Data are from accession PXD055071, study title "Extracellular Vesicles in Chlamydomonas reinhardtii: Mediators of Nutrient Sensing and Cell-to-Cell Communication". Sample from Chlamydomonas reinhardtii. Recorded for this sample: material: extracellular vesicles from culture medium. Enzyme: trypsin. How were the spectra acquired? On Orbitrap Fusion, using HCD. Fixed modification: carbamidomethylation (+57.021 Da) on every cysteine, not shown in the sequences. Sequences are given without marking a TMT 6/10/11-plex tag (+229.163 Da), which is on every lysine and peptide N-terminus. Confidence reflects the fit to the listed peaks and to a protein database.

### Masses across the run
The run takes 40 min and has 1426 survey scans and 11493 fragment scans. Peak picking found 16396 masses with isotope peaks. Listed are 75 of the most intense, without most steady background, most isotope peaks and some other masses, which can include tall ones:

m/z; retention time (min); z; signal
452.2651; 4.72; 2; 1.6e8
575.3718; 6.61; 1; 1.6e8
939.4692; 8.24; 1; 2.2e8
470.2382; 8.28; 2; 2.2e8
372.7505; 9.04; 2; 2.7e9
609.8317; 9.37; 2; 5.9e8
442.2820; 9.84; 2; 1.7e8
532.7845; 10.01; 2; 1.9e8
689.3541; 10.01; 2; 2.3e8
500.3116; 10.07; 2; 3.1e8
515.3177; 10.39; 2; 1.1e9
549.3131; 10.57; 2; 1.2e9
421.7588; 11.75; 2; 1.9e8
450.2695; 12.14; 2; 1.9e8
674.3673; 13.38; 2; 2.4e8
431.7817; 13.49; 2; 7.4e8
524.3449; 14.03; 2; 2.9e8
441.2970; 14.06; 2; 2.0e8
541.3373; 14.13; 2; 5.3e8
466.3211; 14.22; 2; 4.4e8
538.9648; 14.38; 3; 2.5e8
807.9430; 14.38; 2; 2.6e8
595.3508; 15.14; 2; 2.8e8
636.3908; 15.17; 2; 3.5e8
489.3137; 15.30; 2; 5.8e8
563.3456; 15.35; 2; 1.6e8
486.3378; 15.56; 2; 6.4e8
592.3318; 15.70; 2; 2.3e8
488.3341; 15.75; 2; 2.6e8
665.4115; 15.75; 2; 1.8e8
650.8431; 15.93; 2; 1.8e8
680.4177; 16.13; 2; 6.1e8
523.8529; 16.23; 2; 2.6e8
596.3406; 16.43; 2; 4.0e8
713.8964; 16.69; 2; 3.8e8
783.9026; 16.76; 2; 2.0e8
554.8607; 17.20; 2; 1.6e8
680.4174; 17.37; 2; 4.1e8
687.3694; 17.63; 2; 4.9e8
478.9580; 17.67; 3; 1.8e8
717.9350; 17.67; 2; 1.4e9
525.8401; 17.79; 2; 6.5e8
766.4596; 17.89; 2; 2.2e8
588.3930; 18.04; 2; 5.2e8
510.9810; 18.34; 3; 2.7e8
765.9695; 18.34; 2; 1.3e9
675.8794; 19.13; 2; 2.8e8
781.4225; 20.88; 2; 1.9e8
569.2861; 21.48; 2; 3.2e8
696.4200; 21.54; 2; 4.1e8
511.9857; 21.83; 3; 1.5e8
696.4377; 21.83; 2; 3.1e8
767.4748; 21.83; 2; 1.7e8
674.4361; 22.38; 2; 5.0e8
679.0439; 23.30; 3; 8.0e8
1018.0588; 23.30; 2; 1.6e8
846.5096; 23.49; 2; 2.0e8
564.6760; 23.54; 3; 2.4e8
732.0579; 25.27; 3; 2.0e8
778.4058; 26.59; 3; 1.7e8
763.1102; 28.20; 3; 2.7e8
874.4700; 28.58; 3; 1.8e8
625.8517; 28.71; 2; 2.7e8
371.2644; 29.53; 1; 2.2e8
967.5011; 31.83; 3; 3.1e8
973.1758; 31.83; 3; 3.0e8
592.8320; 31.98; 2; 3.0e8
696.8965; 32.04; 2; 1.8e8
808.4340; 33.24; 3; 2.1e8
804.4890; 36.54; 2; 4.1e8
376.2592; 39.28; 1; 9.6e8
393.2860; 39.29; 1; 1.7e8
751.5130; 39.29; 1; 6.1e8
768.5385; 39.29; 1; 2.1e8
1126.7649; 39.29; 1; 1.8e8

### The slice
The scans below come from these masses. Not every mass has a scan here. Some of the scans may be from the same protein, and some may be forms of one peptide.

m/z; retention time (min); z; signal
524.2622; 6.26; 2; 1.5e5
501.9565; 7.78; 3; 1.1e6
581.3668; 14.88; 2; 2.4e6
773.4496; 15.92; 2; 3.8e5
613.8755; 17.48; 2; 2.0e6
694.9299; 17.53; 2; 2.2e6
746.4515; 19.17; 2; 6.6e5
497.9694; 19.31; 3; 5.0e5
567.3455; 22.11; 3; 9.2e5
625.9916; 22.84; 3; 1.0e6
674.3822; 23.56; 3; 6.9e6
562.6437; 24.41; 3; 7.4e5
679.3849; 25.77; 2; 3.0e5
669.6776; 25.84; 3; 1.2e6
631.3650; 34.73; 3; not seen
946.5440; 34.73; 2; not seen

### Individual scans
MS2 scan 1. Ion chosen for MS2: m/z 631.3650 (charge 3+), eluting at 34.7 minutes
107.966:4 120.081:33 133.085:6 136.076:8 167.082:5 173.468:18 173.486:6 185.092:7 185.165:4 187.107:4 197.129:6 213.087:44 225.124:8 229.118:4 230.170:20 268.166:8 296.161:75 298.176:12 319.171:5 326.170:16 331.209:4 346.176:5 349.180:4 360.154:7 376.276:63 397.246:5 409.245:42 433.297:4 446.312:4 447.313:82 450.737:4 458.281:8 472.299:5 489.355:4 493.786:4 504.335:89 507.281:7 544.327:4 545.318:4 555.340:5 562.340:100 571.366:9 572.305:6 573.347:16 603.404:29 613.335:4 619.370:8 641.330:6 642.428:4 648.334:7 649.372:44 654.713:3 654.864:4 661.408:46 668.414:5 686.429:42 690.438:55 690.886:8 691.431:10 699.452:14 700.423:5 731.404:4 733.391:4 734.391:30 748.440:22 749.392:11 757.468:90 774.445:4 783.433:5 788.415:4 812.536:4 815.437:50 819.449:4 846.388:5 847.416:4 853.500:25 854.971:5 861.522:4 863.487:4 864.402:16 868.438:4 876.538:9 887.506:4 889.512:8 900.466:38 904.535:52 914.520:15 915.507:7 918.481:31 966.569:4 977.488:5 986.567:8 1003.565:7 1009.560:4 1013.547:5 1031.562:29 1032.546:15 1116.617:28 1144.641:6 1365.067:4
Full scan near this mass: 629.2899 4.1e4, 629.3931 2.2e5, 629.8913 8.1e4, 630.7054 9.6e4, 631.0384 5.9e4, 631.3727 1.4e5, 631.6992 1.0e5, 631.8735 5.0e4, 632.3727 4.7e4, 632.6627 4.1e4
Candidate: FEIDPSILVSDAK (0.99)
Source protein: Pherophorin domain-containing protein (CHLRE_06g263700v5, A0A2K3DMU5)
Ion assignments: 562.340 = y(3), 447.313 = y(2), 376.276 = y(1), 649.372 = y(4), 900.466 = b(6)-18, 120.081 = immonium F, 918.481 = b(6), 734.391 = b(4), 1031.562 = b(7), 748.440 = y(5), 230.170 = tag ion, 326.170 = int. IDP, 298.176 = int. PSI, 619.370 = b(3), 1003.565 = a(7), 1144.641 = b(8), 1013.547 = b(7)-18, 545.318 = y(3)-17, 544.327 = y(3)-18, 861.522 = y(6)

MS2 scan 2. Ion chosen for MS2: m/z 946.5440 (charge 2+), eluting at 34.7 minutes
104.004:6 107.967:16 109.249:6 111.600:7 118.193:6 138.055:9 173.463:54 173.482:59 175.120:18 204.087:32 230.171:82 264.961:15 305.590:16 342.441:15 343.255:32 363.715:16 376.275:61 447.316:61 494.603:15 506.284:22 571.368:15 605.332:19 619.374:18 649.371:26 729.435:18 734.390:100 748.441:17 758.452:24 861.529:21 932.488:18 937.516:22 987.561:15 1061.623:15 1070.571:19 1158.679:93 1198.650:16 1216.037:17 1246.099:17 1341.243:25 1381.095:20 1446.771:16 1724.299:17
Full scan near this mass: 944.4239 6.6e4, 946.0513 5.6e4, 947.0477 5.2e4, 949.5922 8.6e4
Same neutral mass as scan 1, in a different charge state and at about the same time. The peaks in common include scan 1's b(3), b(4), y(1), y(2), y(4), y(5) and y(6).
Candidate: FEIDPSILVSDAK (0.99)
Source protein: Pherophorin domain-containing protein (CHLRE_06g263700v5, A0A2K3DMU5)
Ion assignments: 734.390 = b(4), 1158.679 = y(9), 230.171 = tag ion, 376.275 = y(1), 447.316 = y(2), 649.371 = y(4), 506.284 = b(2), 861.529 = y(6), 619.374 = b(3), 748.441 = y(5), 1061.623 = y(8)

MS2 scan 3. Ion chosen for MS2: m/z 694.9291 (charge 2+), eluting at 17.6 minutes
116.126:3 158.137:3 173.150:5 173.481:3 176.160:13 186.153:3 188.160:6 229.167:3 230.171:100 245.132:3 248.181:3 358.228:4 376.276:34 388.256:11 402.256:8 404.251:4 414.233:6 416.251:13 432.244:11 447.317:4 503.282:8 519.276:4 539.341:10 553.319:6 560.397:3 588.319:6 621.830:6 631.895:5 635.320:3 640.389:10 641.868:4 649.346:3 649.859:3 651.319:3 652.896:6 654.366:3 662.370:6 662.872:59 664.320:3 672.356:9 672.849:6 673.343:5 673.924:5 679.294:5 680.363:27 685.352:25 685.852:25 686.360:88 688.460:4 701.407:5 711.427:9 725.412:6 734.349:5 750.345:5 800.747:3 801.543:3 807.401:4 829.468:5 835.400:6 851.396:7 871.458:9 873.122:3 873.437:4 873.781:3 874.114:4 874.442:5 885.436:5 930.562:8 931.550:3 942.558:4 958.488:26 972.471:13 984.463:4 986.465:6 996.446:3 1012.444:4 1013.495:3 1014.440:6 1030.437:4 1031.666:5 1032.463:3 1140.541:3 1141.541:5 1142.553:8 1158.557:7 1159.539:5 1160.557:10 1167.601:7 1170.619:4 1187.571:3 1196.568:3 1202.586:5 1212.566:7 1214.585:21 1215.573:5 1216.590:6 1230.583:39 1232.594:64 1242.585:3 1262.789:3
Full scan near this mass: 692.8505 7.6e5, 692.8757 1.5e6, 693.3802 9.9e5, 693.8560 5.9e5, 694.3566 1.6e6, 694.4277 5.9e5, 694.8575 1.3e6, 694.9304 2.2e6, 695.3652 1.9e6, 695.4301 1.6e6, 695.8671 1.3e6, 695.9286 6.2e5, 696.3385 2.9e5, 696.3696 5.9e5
Candidate: QTEIQIAK (0.90)
Source protein: Dynein beta chain, flagellar outer arm (ODA4, Q39565)
Ion assignments: 230.171 = tag ion, 376.276 = y(1), 588.319 = b(3), 829.468 = b(5), 701.407 = b(4), 942.558 = b(6), 358.228 = b(1), 447.317 = y(2), 688.460 = y(4), 560.397 = y(3), 801.543 = y(5)

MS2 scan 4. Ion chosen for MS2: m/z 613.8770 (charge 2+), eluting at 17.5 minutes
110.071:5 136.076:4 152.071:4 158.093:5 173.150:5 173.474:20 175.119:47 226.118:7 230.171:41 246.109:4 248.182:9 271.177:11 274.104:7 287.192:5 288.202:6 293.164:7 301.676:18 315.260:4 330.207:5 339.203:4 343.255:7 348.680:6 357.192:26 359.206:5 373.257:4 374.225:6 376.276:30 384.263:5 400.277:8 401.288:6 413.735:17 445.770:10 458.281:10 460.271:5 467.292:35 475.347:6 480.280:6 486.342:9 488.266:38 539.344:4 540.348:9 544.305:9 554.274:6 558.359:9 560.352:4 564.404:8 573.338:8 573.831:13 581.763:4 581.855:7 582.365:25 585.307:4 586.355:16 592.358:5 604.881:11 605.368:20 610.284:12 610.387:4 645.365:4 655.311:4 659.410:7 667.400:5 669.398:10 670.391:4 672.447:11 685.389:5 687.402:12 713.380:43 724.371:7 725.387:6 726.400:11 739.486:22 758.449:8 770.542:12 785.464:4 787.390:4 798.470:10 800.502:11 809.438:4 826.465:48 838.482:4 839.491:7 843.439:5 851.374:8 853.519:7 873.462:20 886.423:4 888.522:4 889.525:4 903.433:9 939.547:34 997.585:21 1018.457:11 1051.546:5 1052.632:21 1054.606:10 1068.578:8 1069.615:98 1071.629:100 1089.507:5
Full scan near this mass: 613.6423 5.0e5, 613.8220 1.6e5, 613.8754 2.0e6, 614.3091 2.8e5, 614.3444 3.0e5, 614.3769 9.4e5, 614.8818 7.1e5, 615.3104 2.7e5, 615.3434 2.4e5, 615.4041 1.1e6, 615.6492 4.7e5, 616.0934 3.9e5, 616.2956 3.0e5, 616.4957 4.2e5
Candidate: GSNPQLILR (0.99)
Source protein: Dynein beta chain, flagellar outer arm (ODA4, Q39565)
Ion assignments: 826.465 = b(6), 175.119 = y(1), 713.380 = b(5), 230.171 = tag ion, 488.266 = b(3), 939.547 = b(7), 739.486 = y(6), 1052.632 = b(8), 605.368 = parent-17^2, 271.177 = y(2)-17, 798.470 = a(6), 853.519 = y(7), 288.202 = y(2), 374.225 = b(2), 401.288 = y(3), 287.192 = b(1), 158.093 = y(1)-17, 384.263 = y(3)-17, 460.271 = a(3), 809.438 = b(6)-17, 339.203 = int. PQL

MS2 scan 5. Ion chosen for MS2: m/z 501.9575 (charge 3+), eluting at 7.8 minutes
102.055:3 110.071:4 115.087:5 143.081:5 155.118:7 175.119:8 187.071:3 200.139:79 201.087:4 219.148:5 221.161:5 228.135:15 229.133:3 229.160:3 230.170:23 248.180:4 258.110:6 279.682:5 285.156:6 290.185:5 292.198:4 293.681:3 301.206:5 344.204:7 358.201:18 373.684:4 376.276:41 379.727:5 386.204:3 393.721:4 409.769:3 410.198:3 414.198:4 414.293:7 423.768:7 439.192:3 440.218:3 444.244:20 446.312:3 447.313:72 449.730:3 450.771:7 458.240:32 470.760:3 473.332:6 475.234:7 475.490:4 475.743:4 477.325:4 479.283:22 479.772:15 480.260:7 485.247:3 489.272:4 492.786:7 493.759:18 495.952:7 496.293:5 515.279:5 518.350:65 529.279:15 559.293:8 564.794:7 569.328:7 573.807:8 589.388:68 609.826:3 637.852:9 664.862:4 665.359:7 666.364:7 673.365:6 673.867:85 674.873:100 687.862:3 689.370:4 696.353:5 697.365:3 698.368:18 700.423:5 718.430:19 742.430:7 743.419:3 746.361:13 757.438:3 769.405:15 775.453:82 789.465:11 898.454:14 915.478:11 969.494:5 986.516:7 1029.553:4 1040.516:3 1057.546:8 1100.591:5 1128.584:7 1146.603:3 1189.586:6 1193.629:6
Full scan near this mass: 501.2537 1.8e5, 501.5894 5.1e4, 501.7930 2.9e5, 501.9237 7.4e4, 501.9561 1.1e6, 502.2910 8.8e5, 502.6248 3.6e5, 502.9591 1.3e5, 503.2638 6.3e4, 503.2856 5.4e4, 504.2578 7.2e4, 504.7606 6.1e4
Candidate: AREEAEAAAK (0.99)
Source protein: Kinesin-like protein FLA10 (FLA10, P46869)
Ion assignments: 447.313 = y(2), 589.388 = y(4), 518.350 = y(3), 376.276 = y(1), 458.240 = b(6)^2, 230.170 = tag ion, 718.430 = y(5), 493.759 = b(7)^2, 698.368 = b(4)-17, 358.201 = b(4)^2, 529.279 = b(8)^2, 769.405 = b(5)-17, 898.454 = b(6)-17, 789.465 = y(6), 915.478 = b(6), 1057.546 = b(8), 564.794 = b(9)^2, 569.328 = b(3)-17, 986.516 = b(7), 1128.584 = b(9), 495.952 = parent-18^3, 1100.591 = a(9), 969.494 = b(7)-17, 515.279 = y(8)-18^2, 700.423 = y(5)-18, 301.206 = b(1), 143.081 = int. AA, 115.087 = int. AA-28, 1029.553 = y(8)-18, 201.087 = int. EA, 393.721 = b(5)^2, 102.055 = immonium E, 229.160 = b(2)^2, 293.681 = b(3)^2, 485.247 = b(7)-17^2, 449.730 = b(6)-17^2, 1040.516 = b(8)-17

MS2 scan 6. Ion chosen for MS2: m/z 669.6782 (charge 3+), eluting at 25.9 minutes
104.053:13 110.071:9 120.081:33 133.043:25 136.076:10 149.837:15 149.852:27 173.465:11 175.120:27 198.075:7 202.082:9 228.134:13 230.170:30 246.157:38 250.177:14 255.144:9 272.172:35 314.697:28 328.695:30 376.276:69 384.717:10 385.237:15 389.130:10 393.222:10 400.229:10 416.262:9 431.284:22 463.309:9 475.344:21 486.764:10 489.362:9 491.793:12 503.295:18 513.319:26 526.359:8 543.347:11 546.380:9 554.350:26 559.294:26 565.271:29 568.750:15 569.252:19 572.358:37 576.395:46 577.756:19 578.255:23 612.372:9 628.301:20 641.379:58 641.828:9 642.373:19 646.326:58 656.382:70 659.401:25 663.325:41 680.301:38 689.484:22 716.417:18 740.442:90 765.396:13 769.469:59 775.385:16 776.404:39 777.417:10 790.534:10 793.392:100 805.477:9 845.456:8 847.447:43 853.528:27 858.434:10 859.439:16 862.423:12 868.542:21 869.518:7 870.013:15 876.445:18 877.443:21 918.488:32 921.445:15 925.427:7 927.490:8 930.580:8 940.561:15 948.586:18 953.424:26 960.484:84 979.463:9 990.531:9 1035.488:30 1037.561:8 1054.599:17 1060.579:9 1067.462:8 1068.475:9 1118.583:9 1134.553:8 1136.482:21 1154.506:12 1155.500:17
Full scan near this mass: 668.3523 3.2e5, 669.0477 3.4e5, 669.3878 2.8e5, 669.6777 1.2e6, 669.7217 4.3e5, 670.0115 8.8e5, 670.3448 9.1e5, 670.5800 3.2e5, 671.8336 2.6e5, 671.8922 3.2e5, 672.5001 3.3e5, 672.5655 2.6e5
Candidate: EAESFCNSLVQLQPR (0.99)
Source protein: Dynein beta chain, flagellar outer arm (ODA4, Q39565)
Ion assignments: 793.392 = b(5), 740.442 = y(6), 641.379 = y(5), 646.326 = b(4), 272.172 = y(2), 120.081 = immonium F, 230.170 = tag ion, 853.528 = y(7), 175.120 = y(1), 953.424 = b(6), 513.319 = y(4), 559.294 = b(3), 133.043 = immonium C(cam), 1136.482 = b(8)-18, 1054.599 = y(9), 1155.500 = b(8) M+1, 775.385 = b(5)-18, 940.561 = y(8), 765.396 = a(5), 1154.506 = b(8), 400.229 = y(3), 255.144 = y(2)-17, 1067.462 = b(7), 925.427 = a(6)

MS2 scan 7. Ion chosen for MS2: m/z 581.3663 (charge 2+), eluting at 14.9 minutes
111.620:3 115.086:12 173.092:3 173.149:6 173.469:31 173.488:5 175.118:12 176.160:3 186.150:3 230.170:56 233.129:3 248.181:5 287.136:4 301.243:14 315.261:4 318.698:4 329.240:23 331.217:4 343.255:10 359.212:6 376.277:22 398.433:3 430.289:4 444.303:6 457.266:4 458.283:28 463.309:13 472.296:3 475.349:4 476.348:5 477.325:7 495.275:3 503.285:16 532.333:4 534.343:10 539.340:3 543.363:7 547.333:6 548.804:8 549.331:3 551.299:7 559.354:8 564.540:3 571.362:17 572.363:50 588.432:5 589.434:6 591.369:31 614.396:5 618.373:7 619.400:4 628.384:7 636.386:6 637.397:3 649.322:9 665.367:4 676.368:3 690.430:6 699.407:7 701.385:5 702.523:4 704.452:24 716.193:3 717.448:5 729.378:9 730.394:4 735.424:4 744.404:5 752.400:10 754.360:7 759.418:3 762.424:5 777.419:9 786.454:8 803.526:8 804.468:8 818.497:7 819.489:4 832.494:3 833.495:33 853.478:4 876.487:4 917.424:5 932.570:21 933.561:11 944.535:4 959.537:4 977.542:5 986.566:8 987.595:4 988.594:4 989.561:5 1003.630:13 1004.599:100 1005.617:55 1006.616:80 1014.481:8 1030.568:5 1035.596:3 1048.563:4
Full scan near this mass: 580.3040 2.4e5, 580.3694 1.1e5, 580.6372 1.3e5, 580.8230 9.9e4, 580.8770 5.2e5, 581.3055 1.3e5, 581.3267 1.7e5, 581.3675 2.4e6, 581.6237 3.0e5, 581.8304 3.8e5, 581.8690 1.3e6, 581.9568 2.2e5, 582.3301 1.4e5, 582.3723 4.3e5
Candidate: VEIGGTK (0.95)
Source protein: Dynein beta chain, flagellar outer arm (ODA4, Q39565)
Ion assignments: 230.170 = tag ion, 572.363 = parent-18^2, 833.495 = y(6), 591.369 = y(4), 458.283 = b(2), 704.452 = y(5), 329.240 = b(1), 376.277 = y(1), 571.362 = b(3), 301.243 = a(1), 534.343 = y(3), 786.454 = b(6), 628.384 = b(4), 477.325 = y(2), 430.289 = a(2)

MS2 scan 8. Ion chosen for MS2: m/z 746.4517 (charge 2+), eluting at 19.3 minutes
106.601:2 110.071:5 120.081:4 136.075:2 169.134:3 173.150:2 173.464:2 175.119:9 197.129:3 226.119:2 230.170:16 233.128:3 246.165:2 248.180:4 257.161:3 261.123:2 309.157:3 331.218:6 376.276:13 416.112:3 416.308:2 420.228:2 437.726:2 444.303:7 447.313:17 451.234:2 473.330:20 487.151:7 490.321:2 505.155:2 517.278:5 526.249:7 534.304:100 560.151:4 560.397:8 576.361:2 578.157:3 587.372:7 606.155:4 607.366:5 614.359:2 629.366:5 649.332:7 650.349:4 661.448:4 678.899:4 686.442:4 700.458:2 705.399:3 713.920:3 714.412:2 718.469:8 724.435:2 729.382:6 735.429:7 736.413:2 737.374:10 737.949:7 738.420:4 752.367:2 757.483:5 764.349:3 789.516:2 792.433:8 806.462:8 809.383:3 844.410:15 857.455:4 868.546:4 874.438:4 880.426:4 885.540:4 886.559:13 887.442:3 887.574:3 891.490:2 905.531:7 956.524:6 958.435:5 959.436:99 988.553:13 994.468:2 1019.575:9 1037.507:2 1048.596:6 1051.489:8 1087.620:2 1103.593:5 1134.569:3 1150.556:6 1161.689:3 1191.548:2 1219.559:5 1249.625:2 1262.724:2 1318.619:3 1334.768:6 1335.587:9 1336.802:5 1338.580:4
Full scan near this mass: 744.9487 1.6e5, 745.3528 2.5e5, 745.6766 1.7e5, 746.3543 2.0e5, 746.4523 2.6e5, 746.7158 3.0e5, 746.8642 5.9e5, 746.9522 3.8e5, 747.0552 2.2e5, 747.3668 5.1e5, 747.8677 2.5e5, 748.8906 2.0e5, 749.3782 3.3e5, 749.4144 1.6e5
Candidate: TIYQAVNPK (0.99)
Source protein: Dynein beta chain, flagellar outer arm (ODA4, Q39565)
Ion assignments: 473.330 = y(2), 230.170 = tag ion, 376.276 = y(1), 1019.575 = b(7), 806.462 = b(5), 905.531 = b(6), 587.372 = y(3), 735.429 = b(4), 444.303 = b(2), 331.218 = b(1), 1048.596 = y(7), 607.366 = b(3), 757.483 = y(5), 686.442 = y(4), 885.540 = y(6), 1161.689 = y(8), 416.308 = a(2), 136.075 = immonium Y

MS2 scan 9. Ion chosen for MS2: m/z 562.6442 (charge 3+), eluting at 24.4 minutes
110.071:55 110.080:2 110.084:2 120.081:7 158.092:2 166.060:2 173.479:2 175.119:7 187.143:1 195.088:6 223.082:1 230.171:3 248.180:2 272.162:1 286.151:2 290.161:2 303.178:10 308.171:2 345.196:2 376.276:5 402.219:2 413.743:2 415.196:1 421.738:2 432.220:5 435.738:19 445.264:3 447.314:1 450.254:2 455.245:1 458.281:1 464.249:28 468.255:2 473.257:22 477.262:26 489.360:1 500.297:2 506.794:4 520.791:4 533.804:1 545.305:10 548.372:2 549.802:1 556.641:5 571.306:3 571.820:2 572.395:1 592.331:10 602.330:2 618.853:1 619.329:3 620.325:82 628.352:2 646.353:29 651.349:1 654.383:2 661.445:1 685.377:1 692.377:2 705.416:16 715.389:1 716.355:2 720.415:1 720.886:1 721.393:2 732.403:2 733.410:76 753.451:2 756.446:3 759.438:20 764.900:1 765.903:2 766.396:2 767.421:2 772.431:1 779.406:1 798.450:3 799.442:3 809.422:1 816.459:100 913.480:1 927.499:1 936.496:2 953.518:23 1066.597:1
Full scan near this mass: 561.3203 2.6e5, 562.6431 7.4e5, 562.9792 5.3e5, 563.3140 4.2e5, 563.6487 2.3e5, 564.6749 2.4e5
Candidate: DGAFIHGLTLEGAR (0.99)
Source protein: Dynein beta chain, flagellar outer arm (ODA4, Q39565)
Ion assignments: 816.459 = y(8), 620.325 = b(4), 733.410 = b(5), 110.071 = immonium H, 646.353 = y(6), 464.249 = b(7)^2, 477.262 = y(9)^2, 953.518 = y(9), 473.257 = b(3), 759.438 = y(7), 435.738 = b(6)^2, 705.416 = a(5), 545.305 = y(5), 303.178 = y(3), 592.331 = a(4), 175.119 = y(1), 120.081 = immonium F, 195.088 = int. HG, 432.220 = y(4), 556.641 = parent-18^3, 520.791 = b(8)^2, 798.450 = y(8)-18, 230.171 = tag ion, 445.264 = a(3), 308.171 = int. IHG, 692.377 = b(11)^2, 286.151 = y(3)-17, 158.092 = y(1)-17, 468.255 = y(9)-18^2, 721.393 = b(12)^2 M+1, 345.196 = b(1), 402.219 = b(2), 936.496 = y(9)-17, 720.886 = b(12)^2, 415.196 = y(4)-17, 618.853 = b(10)-18^2, 272.162 = int. GLT, 455.245 = b(3)-18, 533.804 = y(10)^2, 1066.597 = y(10)

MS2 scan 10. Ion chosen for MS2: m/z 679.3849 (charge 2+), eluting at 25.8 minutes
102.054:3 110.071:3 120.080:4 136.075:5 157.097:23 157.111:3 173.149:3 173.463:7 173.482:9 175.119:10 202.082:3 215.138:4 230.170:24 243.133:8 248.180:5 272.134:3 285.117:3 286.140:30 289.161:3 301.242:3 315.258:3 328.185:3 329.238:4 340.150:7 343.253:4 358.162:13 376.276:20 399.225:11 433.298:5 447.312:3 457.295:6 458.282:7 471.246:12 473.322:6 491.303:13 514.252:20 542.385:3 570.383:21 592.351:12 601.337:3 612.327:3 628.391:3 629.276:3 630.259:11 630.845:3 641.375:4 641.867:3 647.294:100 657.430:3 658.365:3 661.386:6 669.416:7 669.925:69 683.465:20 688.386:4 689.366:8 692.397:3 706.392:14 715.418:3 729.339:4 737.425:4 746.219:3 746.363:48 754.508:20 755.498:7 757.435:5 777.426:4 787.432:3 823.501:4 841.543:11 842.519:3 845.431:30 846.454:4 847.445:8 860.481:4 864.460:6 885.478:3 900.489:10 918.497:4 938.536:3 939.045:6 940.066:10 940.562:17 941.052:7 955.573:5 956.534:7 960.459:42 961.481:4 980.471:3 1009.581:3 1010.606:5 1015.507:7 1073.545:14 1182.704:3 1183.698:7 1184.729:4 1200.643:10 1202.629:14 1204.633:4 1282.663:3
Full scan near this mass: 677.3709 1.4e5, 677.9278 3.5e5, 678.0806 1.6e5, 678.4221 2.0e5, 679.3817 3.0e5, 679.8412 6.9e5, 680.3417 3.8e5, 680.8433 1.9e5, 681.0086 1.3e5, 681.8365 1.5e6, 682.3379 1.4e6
Candidate: LDAVEQALNR (0.90)
Source protein: Dynein beta chain, flagellar outer arm (ODA4, Q39565)
Ion assignments: 230.170 = tag ion, 175.119 = y(1), 900.489 = y(8), 458.282 = b(2), 956.534 = b(7), 1015.507 = y(9), 757.435 = b(5), 343.253 = b(1), 315.258 = a(1), 601.337 = y(5), 885.478 = b(6), 272.134 = y(2)-17, 102.054 = immonium E, 289.161 = y(2), 628.391 = b(4)
Apparently also in the isolation window: INILASNTDSANTDK, 3+, precursor 679.04. Ions: 376.276 = y(1), 457.295 = b(2), 491.303 = y(2), 570.383 = b(3), 592.351 = y(3), 683.465 = b(4), 706.392 = y(4), 777.426 = y(5), 864.460 = y(6), 955.573 = b(7)

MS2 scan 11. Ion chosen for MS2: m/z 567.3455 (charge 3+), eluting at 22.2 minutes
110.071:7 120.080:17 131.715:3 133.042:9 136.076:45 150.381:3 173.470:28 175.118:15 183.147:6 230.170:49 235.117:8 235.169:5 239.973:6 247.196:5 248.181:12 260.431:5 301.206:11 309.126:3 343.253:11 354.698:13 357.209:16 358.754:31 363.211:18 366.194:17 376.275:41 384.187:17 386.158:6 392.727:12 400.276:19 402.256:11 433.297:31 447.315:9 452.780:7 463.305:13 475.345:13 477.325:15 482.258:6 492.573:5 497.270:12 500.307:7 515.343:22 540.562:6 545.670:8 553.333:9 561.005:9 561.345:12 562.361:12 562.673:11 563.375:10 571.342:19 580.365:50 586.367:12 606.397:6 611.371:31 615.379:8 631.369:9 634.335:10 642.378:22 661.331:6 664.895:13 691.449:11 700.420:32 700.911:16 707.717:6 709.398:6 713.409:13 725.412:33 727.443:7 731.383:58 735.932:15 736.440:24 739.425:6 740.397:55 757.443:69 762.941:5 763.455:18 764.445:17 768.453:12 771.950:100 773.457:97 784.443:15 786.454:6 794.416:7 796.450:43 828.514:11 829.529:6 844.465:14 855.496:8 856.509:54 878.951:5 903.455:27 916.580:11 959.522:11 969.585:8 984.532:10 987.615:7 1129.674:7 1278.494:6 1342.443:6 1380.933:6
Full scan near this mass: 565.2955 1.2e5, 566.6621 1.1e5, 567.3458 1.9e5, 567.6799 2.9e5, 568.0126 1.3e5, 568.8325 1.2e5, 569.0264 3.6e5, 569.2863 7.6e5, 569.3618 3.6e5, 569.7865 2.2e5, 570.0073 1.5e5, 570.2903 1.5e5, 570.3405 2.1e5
Candidate: AAGAAAAAAEALKR (0.99)
Source protein: Uncharacterized protein (CHLRE_01g012350v5, A0A2K3E5I9)
Ion assignments: 230.170 = tag ion, 700.420 = y(13)^2, 358.754 = y(4)^2, 515.343 = y(2)-17, 642.378 = b(6), 571.342 = b(5), 763.455 = b(13)^2, 175.118 = y(1), 784.443 = b(8), 713.409 = b(7), 664.895 = y(12)^2, 561.345 = parent-18^3, 301.206 = b(1), 828.514 = y(5)-17, 916.580 = y(6), 984.532 = b(10), 553.333 = b(5)-18, 855.496 = b(9), 987.615 = y(7), 1129.674 = y(9), 500.307 = b(4)

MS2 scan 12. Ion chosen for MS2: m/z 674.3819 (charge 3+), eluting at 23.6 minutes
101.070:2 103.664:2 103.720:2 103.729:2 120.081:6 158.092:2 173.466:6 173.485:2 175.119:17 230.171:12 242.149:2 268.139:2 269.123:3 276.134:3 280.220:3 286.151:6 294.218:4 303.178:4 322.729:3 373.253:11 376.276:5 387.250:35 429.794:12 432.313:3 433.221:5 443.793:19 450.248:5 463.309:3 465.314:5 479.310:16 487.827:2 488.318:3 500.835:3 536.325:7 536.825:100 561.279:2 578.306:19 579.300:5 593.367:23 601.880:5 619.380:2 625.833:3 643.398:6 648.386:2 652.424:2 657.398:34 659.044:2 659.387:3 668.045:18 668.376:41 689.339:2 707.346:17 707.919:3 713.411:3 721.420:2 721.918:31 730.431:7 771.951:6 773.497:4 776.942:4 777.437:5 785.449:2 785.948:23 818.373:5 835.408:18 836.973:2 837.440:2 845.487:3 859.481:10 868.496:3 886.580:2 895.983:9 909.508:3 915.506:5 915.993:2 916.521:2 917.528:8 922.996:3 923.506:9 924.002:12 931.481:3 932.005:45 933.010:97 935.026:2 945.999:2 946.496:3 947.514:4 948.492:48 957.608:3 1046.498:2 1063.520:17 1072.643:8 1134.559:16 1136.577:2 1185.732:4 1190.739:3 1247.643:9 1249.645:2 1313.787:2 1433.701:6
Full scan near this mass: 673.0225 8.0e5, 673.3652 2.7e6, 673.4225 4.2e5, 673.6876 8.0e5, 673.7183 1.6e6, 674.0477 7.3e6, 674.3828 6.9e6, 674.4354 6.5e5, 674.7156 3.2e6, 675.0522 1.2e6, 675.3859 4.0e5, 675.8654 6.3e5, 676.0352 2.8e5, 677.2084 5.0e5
Candidate: KGELADLQEQFQR selected as M+1 (0.99)
Source protein: Kinesin-like protein FLA10 (FLA10, P46869)
Ion assignments: 536.825 = b(6)^2, 948.492 = y(7), 668.376 = parent-17^3, 387.250 = b(3)^2, 657.398 = b(8)^2, 721.918 = b(9)^2, 785.948 = b(10)^2, 593.367 = b(7)^2, 578.306 = y(4), 443.793 = b(4)^2, 835.408 = y(6), 668.045 = parent-18^3, 175.119 = y(1), 707.346 = y(5), 1063.520 = y(8), 1134.559 = y(9), 479.310 = b(5)^2, 230.171 = tag ion, 924.002 = b(12)^2 M+1, 859.481 = b(11)^2, 923.506 = b(12)^2, 1247.643 = y(10), 1072.643 = b(6), 286.151 = y(2)-17, 120.081 = immonium F, 1433.701 = y(12), 777.437 = b(10)-17^2, 433.221 = y(3)-17, 450.248 = y(3), 294.218 = b(1)^2, 1185.732 = b(7), 776.942 = b(10)-18^2, 303.178 = y(2), 773.497 = b(3), 322.729 = b(2)^2, 276.134 = int. QF, 957.608 = b(5), 713.411 = b(9)-17^2, 158.092 = y(1)-17, 101.070 = immonium Q, 1046.498 = y(8)-17, 561.279 = y(4)-17, 886.580 = b(4), 242.149 = int. LQ, 648.386 = b(8)-18^2, 1313.787 = b(8), 689.339 = y(5)-18

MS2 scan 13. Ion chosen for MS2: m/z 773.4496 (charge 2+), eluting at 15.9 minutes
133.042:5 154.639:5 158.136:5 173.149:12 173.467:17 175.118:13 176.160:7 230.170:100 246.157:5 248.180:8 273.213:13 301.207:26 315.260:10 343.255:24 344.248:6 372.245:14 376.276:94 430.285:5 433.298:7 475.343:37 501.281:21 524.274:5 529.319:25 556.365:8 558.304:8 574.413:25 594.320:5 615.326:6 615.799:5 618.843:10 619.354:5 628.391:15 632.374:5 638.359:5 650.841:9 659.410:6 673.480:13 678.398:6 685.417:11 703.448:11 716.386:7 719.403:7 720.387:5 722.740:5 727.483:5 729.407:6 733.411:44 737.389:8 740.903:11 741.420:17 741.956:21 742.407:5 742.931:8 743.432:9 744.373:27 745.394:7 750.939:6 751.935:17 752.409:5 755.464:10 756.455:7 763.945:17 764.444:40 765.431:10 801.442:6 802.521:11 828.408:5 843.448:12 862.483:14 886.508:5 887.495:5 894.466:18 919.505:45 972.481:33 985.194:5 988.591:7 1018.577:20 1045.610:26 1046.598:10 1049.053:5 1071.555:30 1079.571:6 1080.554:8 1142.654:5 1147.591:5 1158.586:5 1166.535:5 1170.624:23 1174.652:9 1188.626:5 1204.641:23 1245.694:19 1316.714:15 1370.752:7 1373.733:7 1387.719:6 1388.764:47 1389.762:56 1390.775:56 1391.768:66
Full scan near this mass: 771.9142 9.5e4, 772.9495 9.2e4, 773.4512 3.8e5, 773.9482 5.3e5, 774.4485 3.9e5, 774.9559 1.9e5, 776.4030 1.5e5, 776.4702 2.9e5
Candidate: AAEGGEVEVVK (0.99)
Source protein: Dynein beta chain, flagellar outer arm (ODA4, Q39565)
Ion assignments: 230.170 = tag ion, 376.276 = y(1), 764.444 = parent-18^2, 475.343 = y(2), 972.481 = b(8), 1071.555 = b(9), 744.373 = b(6), 1045.610 = y(8), 301.207 = b(1), 574.413 = y(3), 1170.624 = b(10), 501.281 = b(3), 1245.694 = y(10), 372.245 = b(2), 273.213 = a(1), 843.448 = b(7), 703.448 = y(4), 802.521 = y(5), 1174.652 = y(9), 558.304 = b(4), 988.591 = y(7), 344.248 = a(2), 615.326 = b(5)
Apparently also in the isolation window: LGEVGPSGTSGK, 2+, precursor 773.95. Ions: 433.298 = y(2), 529.319 = b(3), 628.391 = b(4), 678.398 = y(5), 765.431 = y(6), 862.483 = y(7), 919.505 = y(8), 1018.577 = y(9), 1204.641 = y(11)

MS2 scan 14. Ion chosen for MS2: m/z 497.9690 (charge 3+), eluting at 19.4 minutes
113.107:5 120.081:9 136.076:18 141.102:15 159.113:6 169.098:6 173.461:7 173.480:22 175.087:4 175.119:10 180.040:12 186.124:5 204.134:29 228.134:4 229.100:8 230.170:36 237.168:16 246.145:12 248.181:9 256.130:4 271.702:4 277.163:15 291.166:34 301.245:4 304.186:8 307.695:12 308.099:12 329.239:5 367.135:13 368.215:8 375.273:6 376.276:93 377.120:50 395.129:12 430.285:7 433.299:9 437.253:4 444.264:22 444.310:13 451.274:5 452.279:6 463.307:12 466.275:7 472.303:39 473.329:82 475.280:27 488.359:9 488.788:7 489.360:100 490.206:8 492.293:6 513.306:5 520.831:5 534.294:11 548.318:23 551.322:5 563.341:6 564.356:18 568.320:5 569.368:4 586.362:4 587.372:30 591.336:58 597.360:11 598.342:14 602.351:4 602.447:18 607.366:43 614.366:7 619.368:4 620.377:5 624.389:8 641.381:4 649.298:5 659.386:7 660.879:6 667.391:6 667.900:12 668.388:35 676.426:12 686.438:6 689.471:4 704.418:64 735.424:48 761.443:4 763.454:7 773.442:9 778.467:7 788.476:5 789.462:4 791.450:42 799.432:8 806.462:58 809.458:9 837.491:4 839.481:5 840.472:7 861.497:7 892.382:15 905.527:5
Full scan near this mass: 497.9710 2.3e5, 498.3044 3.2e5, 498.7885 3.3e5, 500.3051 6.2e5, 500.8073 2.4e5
Same neutral mass as scan 8, at another charge and at about the same time. Shared peaks include scan 8's b(3), b(4), b(5), b(6), y(1), y(2), y(3) and y(4).
Candidate: TIYQAVNPK (0.99)
Source protein: Dynein beta chain, flagellar outer arm (ODA4, Q39565)
Ion assignments: 376.276 = y(1), 473.329 = y(2), 806.462 = b(5), 735.424 = b(4), 607.366 = b(3), 230.170 = tag ion, 587.372 = y(3), 136.076 = immonium Y, 237.168 = y(2)^2, 778.467 = a(5), 492.293 = parent-17^3, 686.438 = y(4), 905.527 = b(6)

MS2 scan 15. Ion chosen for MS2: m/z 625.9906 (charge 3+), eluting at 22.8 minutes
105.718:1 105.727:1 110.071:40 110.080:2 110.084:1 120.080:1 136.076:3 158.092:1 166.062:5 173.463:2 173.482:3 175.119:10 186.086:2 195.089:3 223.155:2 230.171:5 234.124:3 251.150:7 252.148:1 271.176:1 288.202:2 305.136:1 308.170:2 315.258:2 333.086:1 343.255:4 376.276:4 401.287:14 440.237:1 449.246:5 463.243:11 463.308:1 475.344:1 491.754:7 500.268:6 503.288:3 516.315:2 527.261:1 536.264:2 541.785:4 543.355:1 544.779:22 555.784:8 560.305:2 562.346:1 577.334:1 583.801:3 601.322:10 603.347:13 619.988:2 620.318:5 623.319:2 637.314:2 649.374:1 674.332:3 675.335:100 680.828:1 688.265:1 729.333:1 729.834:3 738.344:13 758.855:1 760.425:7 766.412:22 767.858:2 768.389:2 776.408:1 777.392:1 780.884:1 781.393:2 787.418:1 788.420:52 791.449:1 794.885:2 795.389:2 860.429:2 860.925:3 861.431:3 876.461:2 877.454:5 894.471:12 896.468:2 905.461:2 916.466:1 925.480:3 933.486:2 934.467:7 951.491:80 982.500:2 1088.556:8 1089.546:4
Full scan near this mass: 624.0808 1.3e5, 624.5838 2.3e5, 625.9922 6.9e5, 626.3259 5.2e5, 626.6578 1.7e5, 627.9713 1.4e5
Candidate: ICGDIHGQYSDLLR (0.99)
Source protein: Serine/threonine-protein phosphatase (CHLRE_06g292550v5, Q9XGU3)
Ion assignments: 675.335 = b(4), 951.491 = y(8), 788.420 = b(5), 110.071 = immonium H, 544.779 = y(9)^2, 766.412 = y(6), 401.287 = y(3), 603.347 = y(5), 738.344 = b(11)^2, 894.471 = y(7), 463.243 = b(6)^2, 601.322 = y(10)^2, 175.119 = y(1), 1088.556 = y(9), 555.784 = b(8)^2, 251.150 = int. IH, 934.467 = y(8)-17, 491.754 = b(7)^2, 760.425 = a(5), 620.318 = parent-17^3, 230.171 = tag ion, 343.255 = b(1), 729.834 = b(11)-17^2, 136.076 = immonium Y, 195.089 = int. HG, 925.480 = b(6), 503.288 = b(2), 795.389 = b(12)^2 M+1, 876.461 = y(7)-18, 637.314 = b(9)^2, 516.315 = y(4), 794.885 = b(12)^2, 223.155 = int. IH-28, 315.258 = a(1), 560.305 = b(3), 536.264 = y(9)-17^2, 619.988 = parent-18^3, 288.202 = y(2), 186.086 = int. GQ, 933.486 = y(8)-18, 982.500 = b(7), 308.170 = int. IHG, 158.092 = y(1)-17, 729.333 = b(11)-18^2, 333.086 = int. CGD, 680.828 = b(10)^2, 271.176 = y(2)-17

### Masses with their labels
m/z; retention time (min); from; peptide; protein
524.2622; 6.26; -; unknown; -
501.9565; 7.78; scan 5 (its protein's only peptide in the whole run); AREEAEAAAK; FLA10 (rests on one peptide)
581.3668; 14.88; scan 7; VEIGGTK; ODA4
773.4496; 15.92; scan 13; AAEGGEVEVVK; ODA4
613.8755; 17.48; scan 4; GSNPQLILR; ODA4
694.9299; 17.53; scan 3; QTEIQIAK; ODA4
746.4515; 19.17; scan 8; TIYQAVNPK; ODA4
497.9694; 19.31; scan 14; TIYQAVNPK; ODA4
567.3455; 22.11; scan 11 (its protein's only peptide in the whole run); AAGAAAAAAEALKR; Uncharacterized protein (A0A2K3E5I9) (rests on one peptide)
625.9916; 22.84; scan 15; ICGDIHGQYSDLLR; Serine/threonine-protein phosphatase (Q9XGU3)
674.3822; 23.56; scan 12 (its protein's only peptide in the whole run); KGELADLQEQFQR selected as M+1; FLA10 (rests on one peptide)
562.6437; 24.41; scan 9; DGAFIHGLTLEGAR; ODA4
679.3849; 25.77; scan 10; LDAVEQALNR; ODA4
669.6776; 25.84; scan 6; EAESFCNSLVQLQPR; ODA4
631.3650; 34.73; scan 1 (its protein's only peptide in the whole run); FEIDPSILVSDAK; Pherophorin domain-containing protein (A0A2K3DMU5) (rests on one peptide)
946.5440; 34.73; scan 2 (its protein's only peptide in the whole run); FEIDPSILVSDAK; Pherophorin domain-containing protein (A0A2K3DMU5) (rests on one peptide)

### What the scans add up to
- Scans 3, 4, 6, 7, 8, 9, 10, 13 and 14: 8 peptides of Dynein beta chain, flagellar outer arm (ODA4, Q39565). These scans cover residues 447-453, 709-719, 773-782, 1668-1676, 2226-2234, 3718-3725, 4271-4285 and 4475-4488 of its 4568 residues.
- Scans 5 and 12: 2 peptides of Kinesin-like protein FLA10 (FLA10, P46869). These scans cover residues 444-453 and 590-602 of its 786 residues.